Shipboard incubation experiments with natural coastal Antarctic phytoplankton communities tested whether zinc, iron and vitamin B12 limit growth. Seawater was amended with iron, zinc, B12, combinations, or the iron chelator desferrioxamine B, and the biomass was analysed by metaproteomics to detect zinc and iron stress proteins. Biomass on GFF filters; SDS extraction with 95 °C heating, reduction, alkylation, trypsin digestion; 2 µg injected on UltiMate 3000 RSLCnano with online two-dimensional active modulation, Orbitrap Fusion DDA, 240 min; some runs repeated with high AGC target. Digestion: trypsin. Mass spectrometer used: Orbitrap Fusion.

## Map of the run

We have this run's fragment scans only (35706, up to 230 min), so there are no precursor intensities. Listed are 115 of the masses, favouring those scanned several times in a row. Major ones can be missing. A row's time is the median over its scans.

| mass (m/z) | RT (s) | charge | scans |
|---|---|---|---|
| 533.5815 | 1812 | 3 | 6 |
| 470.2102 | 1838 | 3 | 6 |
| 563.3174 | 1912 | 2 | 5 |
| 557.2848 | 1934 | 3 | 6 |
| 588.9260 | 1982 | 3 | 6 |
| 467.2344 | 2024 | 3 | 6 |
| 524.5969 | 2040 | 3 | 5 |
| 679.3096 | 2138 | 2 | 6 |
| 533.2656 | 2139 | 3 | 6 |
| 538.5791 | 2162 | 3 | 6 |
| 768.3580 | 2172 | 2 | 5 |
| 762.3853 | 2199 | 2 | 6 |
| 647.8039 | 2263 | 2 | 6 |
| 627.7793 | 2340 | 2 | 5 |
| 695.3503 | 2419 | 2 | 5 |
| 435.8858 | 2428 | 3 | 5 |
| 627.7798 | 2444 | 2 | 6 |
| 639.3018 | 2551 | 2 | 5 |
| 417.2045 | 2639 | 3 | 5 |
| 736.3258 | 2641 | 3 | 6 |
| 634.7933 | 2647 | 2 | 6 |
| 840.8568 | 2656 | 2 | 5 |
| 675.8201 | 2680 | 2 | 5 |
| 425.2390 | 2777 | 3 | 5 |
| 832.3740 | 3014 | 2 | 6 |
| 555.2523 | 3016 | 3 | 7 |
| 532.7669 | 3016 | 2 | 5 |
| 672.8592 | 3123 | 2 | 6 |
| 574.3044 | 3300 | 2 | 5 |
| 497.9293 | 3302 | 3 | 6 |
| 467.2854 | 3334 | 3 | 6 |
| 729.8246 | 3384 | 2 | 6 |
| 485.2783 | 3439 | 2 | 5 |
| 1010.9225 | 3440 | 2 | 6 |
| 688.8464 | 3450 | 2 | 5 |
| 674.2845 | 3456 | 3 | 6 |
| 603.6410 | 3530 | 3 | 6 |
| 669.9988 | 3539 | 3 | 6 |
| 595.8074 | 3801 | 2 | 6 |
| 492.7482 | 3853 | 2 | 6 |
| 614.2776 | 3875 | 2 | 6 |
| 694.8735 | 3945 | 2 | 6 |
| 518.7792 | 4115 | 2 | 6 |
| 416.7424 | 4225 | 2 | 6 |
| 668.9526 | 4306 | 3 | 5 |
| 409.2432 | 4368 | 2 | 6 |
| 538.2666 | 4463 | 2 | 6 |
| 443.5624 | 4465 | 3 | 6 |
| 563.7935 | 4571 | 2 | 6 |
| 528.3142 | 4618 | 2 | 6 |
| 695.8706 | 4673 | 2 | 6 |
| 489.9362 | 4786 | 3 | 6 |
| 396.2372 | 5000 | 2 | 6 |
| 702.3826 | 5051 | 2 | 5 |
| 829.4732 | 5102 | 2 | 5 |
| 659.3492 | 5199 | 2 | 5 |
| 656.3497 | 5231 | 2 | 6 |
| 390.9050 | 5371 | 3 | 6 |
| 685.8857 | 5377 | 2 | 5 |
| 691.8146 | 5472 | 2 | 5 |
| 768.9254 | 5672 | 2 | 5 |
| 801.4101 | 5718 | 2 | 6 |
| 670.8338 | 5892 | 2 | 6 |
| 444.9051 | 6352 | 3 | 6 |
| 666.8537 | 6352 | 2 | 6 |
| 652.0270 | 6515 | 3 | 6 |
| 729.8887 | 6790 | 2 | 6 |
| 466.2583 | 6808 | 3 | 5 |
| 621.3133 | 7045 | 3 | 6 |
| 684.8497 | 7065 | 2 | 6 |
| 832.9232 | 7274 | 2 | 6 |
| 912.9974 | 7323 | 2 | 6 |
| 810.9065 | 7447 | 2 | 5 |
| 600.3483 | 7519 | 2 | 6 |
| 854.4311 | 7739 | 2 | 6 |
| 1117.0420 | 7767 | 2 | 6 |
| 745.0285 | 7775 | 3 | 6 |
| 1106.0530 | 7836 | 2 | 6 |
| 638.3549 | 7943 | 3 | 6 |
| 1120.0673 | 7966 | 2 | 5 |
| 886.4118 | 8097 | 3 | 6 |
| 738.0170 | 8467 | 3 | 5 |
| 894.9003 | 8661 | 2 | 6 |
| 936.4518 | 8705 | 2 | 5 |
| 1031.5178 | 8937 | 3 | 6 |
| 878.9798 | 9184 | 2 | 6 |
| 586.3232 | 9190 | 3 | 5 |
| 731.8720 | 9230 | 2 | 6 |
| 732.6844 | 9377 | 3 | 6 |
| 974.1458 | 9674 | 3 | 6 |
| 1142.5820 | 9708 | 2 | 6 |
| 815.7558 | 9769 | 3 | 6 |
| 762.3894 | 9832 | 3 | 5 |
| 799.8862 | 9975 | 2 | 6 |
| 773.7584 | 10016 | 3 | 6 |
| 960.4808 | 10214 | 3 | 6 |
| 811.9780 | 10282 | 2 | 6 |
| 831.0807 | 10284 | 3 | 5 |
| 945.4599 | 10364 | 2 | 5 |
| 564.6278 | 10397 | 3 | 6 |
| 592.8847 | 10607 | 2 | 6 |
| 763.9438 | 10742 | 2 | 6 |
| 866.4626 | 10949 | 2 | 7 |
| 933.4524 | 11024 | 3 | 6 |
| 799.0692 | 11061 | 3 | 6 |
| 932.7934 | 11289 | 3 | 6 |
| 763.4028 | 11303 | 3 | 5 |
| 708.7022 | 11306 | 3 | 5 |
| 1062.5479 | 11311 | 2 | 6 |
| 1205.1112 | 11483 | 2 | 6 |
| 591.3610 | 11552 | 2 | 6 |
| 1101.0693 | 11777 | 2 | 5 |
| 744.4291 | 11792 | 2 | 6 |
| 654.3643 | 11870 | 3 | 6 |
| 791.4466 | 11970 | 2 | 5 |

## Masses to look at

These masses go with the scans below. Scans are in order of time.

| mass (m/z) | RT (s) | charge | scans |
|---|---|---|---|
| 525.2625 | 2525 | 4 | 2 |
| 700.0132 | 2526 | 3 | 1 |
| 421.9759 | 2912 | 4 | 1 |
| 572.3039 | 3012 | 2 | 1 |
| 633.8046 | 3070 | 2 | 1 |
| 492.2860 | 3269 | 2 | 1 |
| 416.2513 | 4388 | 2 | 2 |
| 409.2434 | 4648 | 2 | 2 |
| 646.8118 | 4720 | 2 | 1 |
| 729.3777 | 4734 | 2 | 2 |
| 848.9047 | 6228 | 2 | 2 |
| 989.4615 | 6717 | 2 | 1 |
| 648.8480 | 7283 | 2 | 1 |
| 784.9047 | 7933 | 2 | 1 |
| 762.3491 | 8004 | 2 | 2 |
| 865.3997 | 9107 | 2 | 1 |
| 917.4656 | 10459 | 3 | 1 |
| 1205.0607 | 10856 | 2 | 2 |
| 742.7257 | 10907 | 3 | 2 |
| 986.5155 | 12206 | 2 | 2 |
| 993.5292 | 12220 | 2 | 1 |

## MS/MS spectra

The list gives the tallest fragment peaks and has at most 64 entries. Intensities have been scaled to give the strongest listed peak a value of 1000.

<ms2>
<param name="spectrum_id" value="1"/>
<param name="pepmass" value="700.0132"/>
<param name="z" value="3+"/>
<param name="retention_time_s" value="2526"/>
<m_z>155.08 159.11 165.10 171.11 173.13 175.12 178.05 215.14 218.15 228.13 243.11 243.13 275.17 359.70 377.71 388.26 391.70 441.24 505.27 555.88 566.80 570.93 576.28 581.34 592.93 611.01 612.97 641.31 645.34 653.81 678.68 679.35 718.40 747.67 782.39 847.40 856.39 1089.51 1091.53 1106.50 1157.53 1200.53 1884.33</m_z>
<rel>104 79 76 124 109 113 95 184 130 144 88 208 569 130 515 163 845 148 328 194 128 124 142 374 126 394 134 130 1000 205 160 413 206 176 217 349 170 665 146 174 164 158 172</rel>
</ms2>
Match: M(+15.99)RELVHVQGGQC(+57.02)GNQIGAK (confidence 90%)
Peak assignments: {"int(IG)": 171.11, "int(EL-CO)": 215.14, "y2": 218.15, "int(VQ)": 228.13, "int(NQ)": 243.11, "int(EL)": 243.13, "y3": 275.17, "y4": 388.26, "b6^2": 391.70, "b7^2": 441.24, "b8^2": 505.27, "b5-CH4SO": 581.34, "b5": 645.34, "precursor-CH4SO^3": 678.68, "b6-CH4SO": 718.40, "b6": 782.39, "y8": 847.40, "y11": 1089.51, "y12-NH3": 1200.53}

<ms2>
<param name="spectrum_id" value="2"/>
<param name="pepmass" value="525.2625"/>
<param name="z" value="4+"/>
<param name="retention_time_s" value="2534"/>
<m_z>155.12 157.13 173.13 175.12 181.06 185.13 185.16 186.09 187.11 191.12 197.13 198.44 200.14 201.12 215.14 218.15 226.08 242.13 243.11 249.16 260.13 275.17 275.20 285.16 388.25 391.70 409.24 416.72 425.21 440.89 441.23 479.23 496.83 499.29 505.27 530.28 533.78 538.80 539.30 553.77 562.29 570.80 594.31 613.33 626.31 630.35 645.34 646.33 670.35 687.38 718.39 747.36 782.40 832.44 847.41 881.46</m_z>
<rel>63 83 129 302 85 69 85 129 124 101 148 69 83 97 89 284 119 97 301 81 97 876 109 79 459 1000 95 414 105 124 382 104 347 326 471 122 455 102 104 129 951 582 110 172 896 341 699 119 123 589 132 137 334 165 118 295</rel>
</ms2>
Same neutral mass as scan 1, in a different charge state and at about the same time. Recurring here: scan 1's b6, b6^2, b7^2, b8^2, y2, y3, y4 and y8.
Match: M(+15.99)RELVHVQGGQC(+57.02)GNQIGAK (confidence 99%)
Peak assignments: {"int(QG)": 186.09, "y2-H2O": 200.14, "y2-NH3": 201.12, "y2": 218.15, "int(NQ)": 243.11, "y3": 275.17, "int(VQG)": 285.16, "y4": 388.25, "b6^2": 391.70, "b7^2": 441.23, "y5-NH3": 499.29, "b8^2": 505.27, "b9^2": 533.78, "b10-NH3^2": 553.77, "b10^2": 562.29, "y6-NH3": 613.33, "b11^2": 626.31, "y6": 630.35, "b5": 645.34, "y7-NH3": 670.35, "y7": 687.38, "b6": 782.40, "y8": 847.41, "b7": 881.46}

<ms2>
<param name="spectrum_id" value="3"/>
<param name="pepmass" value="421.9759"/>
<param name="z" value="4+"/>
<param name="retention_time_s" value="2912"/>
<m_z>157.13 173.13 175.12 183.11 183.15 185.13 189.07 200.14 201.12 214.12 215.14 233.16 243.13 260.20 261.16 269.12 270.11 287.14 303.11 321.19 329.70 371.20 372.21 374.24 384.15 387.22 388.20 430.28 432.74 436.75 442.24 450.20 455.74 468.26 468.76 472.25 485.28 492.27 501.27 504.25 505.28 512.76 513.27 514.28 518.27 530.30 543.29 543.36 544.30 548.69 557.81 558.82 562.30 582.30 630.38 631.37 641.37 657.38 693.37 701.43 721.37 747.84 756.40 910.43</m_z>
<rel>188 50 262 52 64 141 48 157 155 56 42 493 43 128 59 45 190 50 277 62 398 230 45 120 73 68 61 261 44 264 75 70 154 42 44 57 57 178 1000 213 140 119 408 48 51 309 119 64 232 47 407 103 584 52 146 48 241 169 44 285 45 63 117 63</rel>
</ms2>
Match: RVDAAKPGDNVGMNIK (confidence 99%)
Peak assignments: {"y2": 260.20, "int(PGD)": 270.11, "int(GMN)": 303.11, "b6^2": 321.19, "b3": 371.20, "y3": 374.24, "int(PGDN)": 384.15, "b4": 442.24, "b9^2": 455.74, "a5": 485.28, "b10-NH3^2": 504.25, "y4": 505.28, "b10^2": 512.76, "b5": 513.27, "y5": 562.30, "b12-NH3^2": 582.30, "b6": 641.37}

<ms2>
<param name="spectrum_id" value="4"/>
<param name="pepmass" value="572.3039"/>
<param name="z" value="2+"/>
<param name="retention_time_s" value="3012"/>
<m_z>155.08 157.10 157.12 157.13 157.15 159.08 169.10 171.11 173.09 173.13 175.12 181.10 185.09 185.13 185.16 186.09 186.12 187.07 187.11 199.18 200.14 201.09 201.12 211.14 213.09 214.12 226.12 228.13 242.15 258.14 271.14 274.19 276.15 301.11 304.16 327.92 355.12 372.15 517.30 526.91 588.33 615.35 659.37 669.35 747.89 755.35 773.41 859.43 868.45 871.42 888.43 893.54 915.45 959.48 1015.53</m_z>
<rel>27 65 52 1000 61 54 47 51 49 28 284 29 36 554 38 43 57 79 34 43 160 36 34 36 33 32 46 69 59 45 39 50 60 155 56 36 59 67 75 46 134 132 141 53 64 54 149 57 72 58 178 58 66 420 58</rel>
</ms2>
Match: ALADNAAQIEK (confidence 99%)
Peak assignments: {"a2": 157.13, "int(AD-CO)": 159.08, "b2": 185.13, "int(NA)": 186.09, "int(AD)": 187.07, "int(QI)": 242.15, "y2-H2O": 258.14, "int(AAQ)": 271.14, "y2": 276.15, "int(ADN)": 301.11, "int(ADNA)": 372.15, "y4": 517.30, "y5": 588.33, "y6": 659.37, "y7": 773.41, "b9": 868.45, "y8-NH3": 871.42, "y8": 888.43, "y9": 959.48}

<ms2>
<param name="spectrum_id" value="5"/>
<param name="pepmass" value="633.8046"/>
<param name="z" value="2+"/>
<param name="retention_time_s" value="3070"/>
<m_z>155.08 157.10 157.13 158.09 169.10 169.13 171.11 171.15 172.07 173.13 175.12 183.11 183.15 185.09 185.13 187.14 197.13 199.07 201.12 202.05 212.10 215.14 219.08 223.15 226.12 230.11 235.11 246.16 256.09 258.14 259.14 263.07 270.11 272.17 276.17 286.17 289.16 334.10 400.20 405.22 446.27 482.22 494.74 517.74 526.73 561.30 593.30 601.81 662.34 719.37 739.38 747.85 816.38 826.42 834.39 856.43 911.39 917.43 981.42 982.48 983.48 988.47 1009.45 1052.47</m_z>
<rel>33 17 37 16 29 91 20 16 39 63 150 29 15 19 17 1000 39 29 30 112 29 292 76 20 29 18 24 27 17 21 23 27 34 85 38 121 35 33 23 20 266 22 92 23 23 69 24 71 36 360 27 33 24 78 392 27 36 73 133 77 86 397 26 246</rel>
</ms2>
Match: TIAM(+15.99)DGTDGLTR (confidence 99%)
Peak assignments: {"int(IA-CO)": 157.13, "y1-NH3": 158.09, "int(GL)": 171.11, "y1": 175.12, "int(IA)": 185.13, "a2": 187.14, "b2-H2O": 197.13, "b2": 215.14, "int(AM(+15.99))": 219.08, "y2-NH3": 259.14, "int(M(+15.99)D)": 263.07, "y2": 276.17, "b3": 286.17, "int(AM(+15.99)D)": 334.10, "y4": 446.27, "y9-H2O^2": 482.22, "y10-CH4SO^2": 494.74, "y10-H2O^2": 517.74, "y10^2": 526.73, "y5": 561.30, "precursor-CH4SO^2": 601.81, "y6": 662.34, "y7": 719.37, "y8-H2O": 816.38, "y8": 834.39, "y9-CH4SO": 917.43, "y10-CH4SO": 988.47, "y10": 1052.47}

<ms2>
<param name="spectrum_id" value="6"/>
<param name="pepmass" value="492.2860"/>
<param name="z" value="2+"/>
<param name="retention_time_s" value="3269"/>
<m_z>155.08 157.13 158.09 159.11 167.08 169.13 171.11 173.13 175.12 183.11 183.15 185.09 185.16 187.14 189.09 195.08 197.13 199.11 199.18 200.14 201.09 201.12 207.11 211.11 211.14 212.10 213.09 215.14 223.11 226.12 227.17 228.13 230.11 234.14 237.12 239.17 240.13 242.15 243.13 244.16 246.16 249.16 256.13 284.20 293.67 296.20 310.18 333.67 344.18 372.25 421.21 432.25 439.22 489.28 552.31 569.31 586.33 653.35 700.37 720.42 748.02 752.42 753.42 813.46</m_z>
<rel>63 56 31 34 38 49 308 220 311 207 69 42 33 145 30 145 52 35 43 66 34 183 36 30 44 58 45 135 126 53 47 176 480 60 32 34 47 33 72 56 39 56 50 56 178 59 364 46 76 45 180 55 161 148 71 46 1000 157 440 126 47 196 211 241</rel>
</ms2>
Match: AVINPGSVAR (confidence 99%)
Peak assignments: {"y1-NH3": 158.09, "b2": 171.11, "y1": 175.12, "y2": 246.16, "b3": 284.20, "y6^2": 293.67, "y4": 432.25, "y5": 489.28, "y6-NH3": 569.31, "y6": 586.33, "y7": 700.37, "y8": 813.46}

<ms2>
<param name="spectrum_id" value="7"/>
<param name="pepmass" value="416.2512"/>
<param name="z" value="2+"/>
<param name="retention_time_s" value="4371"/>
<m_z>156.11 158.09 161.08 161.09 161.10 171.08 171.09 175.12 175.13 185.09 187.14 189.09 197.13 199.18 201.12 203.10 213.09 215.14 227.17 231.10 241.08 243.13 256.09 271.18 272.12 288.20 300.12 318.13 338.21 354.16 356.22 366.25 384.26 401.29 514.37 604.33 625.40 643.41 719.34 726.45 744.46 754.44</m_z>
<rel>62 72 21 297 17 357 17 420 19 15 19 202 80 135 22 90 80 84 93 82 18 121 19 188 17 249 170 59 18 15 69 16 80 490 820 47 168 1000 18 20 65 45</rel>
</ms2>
Match: no peptide assigned

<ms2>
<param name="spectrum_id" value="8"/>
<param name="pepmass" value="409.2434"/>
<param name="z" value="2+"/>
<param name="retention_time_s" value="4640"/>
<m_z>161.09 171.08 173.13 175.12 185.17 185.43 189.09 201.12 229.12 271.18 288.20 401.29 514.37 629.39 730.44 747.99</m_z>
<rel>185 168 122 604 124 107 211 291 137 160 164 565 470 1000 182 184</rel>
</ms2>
Match: STDLLIR (confidence 95%)
Peak assignments: {"a2": 161.09, "b2-H2O": 171.08, "y1": 175.12, "b2": 189.09, "int(DL-CO)": 201.12, "int(DL)": 229.12, "y2-NH3": 271.18, "y2": 288.20, "y3": 401.29, "y4": 514.37, "y5": 629.39, "y6": 730.44}

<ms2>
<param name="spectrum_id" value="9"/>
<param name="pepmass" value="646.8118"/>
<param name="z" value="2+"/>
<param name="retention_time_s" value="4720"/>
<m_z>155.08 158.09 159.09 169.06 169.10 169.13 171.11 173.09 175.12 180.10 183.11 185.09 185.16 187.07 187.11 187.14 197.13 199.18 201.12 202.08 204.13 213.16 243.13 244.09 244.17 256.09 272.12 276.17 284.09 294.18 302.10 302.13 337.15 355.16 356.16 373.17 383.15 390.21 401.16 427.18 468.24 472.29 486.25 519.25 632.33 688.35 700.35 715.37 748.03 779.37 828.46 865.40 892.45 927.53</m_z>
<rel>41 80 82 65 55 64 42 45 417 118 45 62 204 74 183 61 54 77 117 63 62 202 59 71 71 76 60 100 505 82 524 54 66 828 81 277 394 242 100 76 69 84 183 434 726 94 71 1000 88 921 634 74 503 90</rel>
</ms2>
Match: EGDVIM(+15.99)LENTR (confidence 99%)
Peak assignments: {"y1-NH3": 158.09, "b2-H2O": 169.06, "y1": 175.12, "int(VI-CO)": 185.16, "b2": 187.07, "int(VI)": 213.16, "int(LE)": 243.13, "int(GDV)": 272.12, "y2": 276.17, "b3-H2O": 284.09, "b3": 302.10, "b4-H2O": 383.15, "y3": 390.21, "b4": 401.16, "y4": 519.25, "y5": 632.33, "y6-CH4SO": 715.37, "y6": 779.37, "y7-CH4SO": 828.46, "y7": 892.45, "y8-CH4SO": 927.53}

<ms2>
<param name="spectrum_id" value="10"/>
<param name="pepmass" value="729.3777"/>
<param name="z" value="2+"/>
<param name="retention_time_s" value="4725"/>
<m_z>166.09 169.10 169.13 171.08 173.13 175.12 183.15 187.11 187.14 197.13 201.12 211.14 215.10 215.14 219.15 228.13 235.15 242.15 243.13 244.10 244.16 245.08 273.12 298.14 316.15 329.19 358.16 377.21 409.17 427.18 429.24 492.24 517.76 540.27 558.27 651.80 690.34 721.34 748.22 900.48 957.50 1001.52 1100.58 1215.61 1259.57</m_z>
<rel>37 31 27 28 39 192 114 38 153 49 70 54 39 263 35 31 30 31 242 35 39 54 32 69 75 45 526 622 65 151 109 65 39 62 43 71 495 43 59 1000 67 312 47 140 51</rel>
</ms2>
Match: IEDVTPIPTD(+14.02)STR (confidence 80%); else IEDVTPIPTDSTR(+14.02) (confidence 5%)
The fragments leave the site open.
Peak assignments, assuming the first: {"int(VT-CO)": 173.13, "y1": 175.12, "int(PI-CO)": 183.15, "int(DV-CO)": 187.11, "int(VT)": 201.12, "int(PI)": 211.14, "int(DV)": 215.10, "a2": 215.14, "b2": 243.13, "int(ED)": 245.08, "int(DVT-H2O)": 298.14, "int(DVT)": 316.15, "b3": 358.16, "y4": 492.24, "b5-H2O": 540.27, "b5": 558.27, "y6": 690.34, "y8": 900.48, "y9": 1001.52, "y11": 1215.61}

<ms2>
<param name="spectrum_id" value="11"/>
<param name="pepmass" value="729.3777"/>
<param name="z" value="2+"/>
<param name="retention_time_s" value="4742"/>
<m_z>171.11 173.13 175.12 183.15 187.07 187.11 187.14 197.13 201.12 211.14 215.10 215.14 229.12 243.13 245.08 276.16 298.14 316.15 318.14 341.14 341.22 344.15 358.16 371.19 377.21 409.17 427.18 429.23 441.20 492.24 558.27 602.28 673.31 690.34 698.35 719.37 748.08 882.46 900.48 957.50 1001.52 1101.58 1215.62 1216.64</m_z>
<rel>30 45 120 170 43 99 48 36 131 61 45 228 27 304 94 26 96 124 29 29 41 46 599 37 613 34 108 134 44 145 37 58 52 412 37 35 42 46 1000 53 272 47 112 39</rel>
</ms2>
Match: unidentified

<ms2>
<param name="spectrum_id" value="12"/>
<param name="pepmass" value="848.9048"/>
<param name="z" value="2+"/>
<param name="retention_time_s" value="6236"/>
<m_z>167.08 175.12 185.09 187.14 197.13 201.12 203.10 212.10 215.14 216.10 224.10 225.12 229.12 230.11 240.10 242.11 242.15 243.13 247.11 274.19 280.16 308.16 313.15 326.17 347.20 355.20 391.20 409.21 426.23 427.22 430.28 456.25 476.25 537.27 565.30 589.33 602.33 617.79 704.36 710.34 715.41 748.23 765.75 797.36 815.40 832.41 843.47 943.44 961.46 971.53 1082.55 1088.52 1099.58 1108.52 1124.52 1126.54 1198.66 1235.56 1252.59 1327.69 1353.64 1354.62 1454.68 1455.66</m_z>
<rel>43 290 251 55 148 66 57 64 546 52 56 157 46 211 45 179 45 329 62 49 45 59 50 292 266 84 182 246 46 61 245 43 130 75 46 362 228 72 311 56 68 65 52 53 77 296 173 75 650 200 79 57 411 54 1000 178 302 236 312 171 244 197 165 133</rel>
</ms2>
Match: ELTTQYEQDLETAR (confidence 99%)
Peak assignments: {"y1": 175.12, "int(TT-H2O)": 185.09, "int(DL-CO)": 201.12, "int(TT)": 203.10, "int(TQ-H2O)": 212.10, "a2": 215.14, "b2-H2O": 225.12, "int(DL)": 229.12, "int(TQ)": 230.11, "b2": 243.13, "b3-H2O": 326.17, "y3": 347.20, "b4-H2O": 427.22, "y4": 476.25, "y5": 589.33, "y10-H2O^2": 617.79, "y6": 704.36, "y7-NH3": 815.40, "y7": 832.41, "y8-H2O": 943.44, "y8": 961.46, "y9": 1124.52, "y10-NH3": 1235.56, "y10": 1252.59, "y11": 1353.64, "y12": 1454.68}

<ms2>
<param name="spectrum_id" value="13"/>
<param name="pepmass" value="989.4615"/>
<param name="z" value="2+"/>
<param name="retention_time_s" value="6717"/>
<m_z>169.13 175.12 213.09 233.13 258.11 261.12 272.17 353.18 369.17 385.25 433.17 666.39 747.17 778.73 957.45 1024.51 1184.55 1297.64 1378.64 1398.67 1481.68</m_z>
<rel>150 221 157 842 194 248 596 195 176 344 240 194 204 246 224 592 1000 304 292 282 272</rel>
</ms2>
Match: M(+15.99)IGDFTIC(+57.02)QASSHELPR (confidence 99%)
Peak assignments: {"y1": 175.12, "a2": 233.13, "b2": 261.12, "y2": 272.17, "y3": 385.25, "b4": 433.17, "y9": 1024.51, "y10": 1184.55, "y11": 1297.64, "y12": 1398.67}

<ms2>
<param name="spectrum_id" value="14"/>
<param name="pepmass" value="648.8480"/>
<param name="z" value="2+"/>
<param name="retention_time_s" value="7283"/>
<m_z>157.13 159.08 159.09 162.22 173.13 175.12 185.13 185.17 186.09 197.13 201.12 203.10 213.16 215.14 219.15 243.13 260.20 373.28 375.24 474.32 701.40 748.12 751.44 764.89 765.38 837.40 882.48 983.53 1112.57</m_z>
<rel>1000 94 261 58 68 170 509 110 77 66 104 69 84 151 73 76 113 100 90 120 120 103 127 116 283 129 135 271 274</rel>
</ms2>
Match: ALETMNYTLIK (confidence 99%)
Peak assignments: {"a2": 157.13, "b2": 185.13, "int(TL-H2O)": 197.13, "int(TL)": 215.14, "int(LE)": 243.13, "y2": 260.20, "y3": 373.28, "y4": 474.32, "y6": 751.44, "y7": 882.48, "y8": 983.53, "y9": 1112.57}

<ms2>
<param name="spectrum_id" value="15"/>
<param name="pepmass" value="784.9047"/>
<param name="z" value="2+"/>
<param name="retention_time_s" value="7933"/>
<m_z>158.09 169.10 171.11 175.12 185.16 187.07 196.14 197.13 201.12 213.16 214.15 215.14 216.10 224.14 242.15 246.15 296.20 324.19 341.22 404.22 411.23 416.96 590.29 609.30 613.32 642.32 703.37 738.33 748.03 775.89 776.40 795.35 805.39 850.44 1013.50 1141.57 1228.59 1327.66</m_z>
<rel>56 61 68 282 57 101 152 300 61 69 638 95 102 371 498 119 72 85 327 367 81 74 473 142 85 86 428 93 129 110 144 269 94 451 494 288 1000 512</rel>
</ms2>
Match: QLVSQYFLGESAAR (confidence 99%)
Peak assignments: {"y1-NH3": 158.09, "int(LG)": 171.11, "y1": 175.12, "int(LV-CO)": 185.16, "int(GE)": 187.07, "int(LV)": 213.16, "a2": 214.15, "int(SQ)": 216.10, "b2-H2O": 224.14, "b2": 242.15, "y2": 246.15, "b3-NH3": 324.19, "b3": 341.22, "y4": 404.22, "b4-NH3": 411.23, "y6": 590.29, "y7": 703.37, "precursor-H2O^2": 775.89, "precursor-NH3^2": 776.40, "y8": 850.44, "y9": 1013.50, "y10": 1141.57, "y11": 1228.59, "y12": 1327.66}

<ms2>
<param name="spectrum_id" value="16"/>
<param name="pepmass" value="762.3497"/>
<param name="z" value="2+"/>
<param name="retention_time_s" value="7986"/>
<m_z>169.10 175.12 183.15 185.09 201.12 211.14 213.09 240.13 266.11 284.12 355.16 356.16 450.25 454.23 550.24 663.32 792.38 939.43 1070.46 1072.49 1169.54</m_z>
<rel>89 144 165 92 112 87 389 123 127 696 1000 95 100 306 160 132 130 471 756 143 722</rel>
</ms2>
Match: DPAAVMFEINSC(+71.04)R (confidence 70%)
Peak assignments: {"int(PA)": 169.10, "y1": 175.12, "a2": 185.09, "b2": 213.09, "int(PAA)": 240.13, "b3-H2O": 266.11, "b3": 284.12, "b4": 355.16, "b5": 454.23, "y4": 550.24, "y5": 663.32, "y7": 939.43, "y8": 1070.46, "y9": 1169.54}

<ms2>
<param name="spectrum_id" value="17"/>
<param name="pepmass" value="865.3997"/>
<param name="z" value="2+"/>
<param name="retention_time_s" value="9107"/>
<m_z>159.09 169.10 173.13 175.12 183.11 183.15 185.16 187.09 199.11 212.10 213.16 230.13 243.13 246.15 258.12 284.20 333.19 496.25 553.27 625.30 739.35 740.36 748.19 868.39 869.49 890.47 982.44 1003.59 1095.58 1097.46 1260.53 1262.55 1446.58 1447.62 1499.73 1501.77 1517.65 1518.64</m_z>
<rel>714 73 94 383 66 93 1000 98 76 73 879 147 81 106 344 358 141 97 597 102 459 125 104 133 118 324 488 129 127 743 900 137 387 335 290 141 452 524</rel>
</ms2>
Match: LVAWYDNEWGYSGR(+14.02) (confidence 80%)
Peak assignments: {"Imm-W": 159.09, "a2": 185.16, "b2": 213.16, "int(AW-CO)": 230.13, "y2": 246.15, "int(AW)": 258.12, "b3": 284.20, "y3": 333.19, "y4": 496.25, "y5": 553.27, "y6": 739.35, "y7": 868.39, "y8": 982.44, "y9": 1097.46, "y10": 1260.53, "y12": 1517.65, "y12 iso1": 1518.64}

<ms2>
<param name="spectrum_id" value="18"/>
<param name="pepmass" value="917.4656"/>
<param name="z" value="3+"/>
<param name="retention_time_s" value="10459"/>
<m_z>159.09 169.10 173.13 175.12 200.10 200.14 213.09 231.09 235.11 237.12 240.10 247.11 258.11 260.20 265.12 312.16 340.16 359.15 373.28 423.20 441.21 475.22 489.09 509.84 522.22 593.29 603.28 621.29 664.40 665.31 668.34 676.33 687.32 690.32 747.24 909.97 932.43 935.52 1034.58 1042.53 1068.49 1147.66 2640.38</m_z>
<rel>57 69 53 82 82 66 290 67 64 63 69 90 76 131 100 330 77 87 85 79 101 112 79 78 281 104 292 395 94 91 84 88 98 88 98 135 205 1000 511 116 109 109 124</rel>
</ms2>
Match: YTEQVPDVPAGNTC(+57.02)ALVGVDQYLLK (confidence 90%)
Peak assignments: {"int(PA)": 169.10, "int(PD)": 213.09, "int(TE)": 231.09, "a2": 237.12, "int(EQ-H2O)": 240.10, "b2-H2O": 247.11, "int(EQ)": 258.11, "y2": 260.20, "b2": 265.12, "int(VPD)": 312.16, "int(PAGN)": 340.16, "int(TEQ)": 359.15, "y3": 373.28, "int(PAGNT)": 441.21, "b4": 522.22, "a5": 593.29, "b5-H2O": 603.28, "b5": 621.29, "y5": 664.40, "y17^2": 909.97, "b8": 932.43, "y8": 935.52, "y9": 1034.58, "y10": 1147.66}

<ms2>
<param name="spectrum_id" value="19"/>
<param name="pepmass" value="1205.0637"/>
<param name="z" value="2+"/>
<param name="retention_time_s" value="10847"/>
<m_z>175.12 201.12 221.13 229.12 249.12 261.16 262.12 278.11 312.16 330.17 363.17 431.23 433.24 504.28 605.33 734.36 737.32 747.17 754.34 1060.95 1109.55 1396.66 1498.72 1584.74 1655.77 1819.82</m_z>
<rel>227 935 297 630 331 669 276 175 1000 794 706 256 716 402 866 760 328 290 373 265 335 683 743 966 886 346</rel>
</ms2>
Match: no confident match

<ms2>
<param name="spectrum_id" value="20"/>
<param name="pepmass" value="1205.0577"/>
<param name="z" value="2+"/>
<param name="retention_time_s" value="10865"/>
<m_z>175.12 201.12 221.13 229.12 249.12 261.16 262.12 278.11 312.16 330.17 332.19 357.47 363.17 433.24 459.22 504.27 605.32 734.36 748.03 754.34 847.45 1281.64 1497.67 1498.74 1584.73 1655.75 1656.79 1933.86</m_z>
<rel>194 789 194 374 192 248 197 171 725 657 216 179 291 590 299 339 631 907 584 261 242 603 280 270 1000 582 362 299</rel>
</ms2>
Match: not identified

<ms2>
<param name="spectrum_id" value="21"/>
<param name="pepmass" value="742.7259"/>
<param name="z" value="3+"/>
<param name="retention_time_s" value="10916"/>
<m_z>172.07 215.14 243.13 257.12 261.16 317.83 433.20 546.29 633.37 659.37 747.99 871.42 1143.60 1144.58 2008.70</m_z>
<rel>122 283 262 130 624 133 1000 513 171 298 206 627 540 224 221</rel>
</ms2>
Match: IETADGIGNIVEVQQLLGDNK (confidence 90%)
Peak assignments: {"int(GN)": 172.07, "a2": 215.14, "b2": 243.13, "y2": 261.16, "y4": 433.20, "y5": 546.29, "y6": 659.37, "b9": 871.42, "y10": 1143.60}

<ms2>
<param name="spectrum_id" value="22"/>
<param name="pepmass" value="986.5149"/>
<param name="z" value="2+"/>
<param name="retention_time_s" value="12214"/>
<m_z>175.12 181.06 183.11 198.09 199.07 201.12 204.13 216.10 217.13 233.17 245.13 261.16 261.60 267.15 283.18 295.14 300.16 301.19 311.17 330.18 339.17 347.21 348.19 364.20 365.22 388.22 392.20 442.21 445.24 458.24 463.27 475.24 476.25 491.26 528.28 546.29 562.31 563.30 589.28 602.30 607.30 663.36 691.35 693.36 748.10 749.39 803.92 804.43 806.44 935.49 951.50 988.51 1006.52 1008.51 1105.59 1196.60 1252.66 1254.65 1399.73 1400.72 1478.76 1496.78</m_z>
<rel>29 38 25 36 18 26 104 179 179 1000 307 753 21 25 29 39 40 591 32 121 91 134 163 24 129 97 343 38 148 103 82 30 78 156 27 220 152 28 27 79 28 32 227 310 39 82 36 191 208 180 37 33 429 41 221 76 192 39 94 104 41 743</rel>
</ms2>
Match: FLSQPFFVAEIFTGSPGK (confidence 99%)
Peak assignments: {"int(LS-H2O)": 183.11, "int(SQ-H2O)": 198.09, "int(LS)": 201.12, "y2": 204.13, "int(SQ)": 216.10, "int(PF-CO)": 217.13, "a2": 233.17, "int(PF)": 245.13, "b2": 261.16, "y3-H2O": 283.18, "int(VAE)": 300.16, "y3": 301.19, "b3-H2O": 330.18, "b3": 348.19, "y4": 388.22, "int(PFF)": 392.20, "y5": 445.24, "b4-H2O": 458.24, "b4": 476.25, "int(PFFV)": 491.26, "y6-H2O": 528.28, "y6": 546.29, "int(PFFVA)": 562.31, "int(PFFVAE)": 691.35, "y7": 693.36, "y15-H2O^2": 803.92, "y8": 806.44, "y9": 935.49, "y10-H2O": 988.51, "y10": 1006.52, "y11": 1105.59, "y12": 1252.66, "y13": 1399.73, "y13 iso1": 1400.72, "y14-H2O": 1478.76, "y14": 1496.78}

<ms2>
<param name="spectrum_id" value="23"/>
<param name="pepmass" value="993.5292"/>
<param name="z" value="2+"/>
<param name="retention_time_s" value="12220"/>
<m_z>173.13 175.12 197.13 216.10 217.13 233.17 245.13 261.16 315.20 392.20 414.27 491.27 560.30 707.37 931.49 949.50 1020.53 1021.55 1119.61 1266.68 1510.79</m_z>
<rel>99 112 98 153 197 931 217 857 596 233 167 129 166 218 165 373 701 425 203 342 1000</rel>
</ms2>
Match: none found

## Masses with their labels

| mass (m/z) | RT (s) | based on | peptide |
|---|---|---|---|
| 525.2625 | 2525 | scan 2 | M(+15.99)RELVHVQGGQC(+57.02)GNQIGAK |
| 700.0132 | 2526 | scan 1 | M(+15.99)RELVHVQGGQC(+57.02)GNQIGAK |
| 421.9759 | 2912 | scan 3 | RVDAAKPGDNVGMNIK |
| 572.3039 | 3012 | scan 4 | ALADNAAQIEK |
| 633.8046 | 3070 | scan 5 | TIAM(+15.99)DGTDGLTR |
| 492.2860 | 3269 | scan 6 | AVINPGSVAR |
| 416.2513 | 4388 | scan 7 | not assigned |
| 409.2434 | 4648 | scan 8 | STDLLIR |
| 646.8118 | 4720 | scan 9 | EGDVIM(+15.99)LENTR |
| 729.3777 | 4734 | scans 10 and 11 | IEDVTPIPTD(+14.02)STR (site uncertain) |
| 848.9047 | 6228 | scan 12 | ELTTQYEQDLETAR |
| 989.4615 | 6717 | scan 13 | M(+15.99)IGDFTIC(+57.02)QASSHELPR |
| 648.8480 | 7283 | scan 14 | ALETMNYTLIK |
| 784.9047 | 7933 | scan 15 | QLVSQYFLGESAAR |
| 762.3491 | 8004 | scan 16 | DPAAVMFEINSC(+71.04)R (uncertain) |
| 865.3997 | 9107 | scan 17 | LVAWYDNEWGYSGR(+14.02) (uncertain) |
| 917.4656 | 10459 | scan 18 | YTEQVPDVPAGNTC(+57.02)ALVGVDQYLLK |
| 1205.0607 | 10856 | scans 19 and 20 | not assigned |
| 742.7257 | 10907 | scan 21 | IETADGIGNIVEVQQLLGDNK |
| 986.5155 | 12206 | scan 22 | FLSQPFFVAEIFTGSPGK |
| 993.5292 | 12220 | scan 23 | not assigned |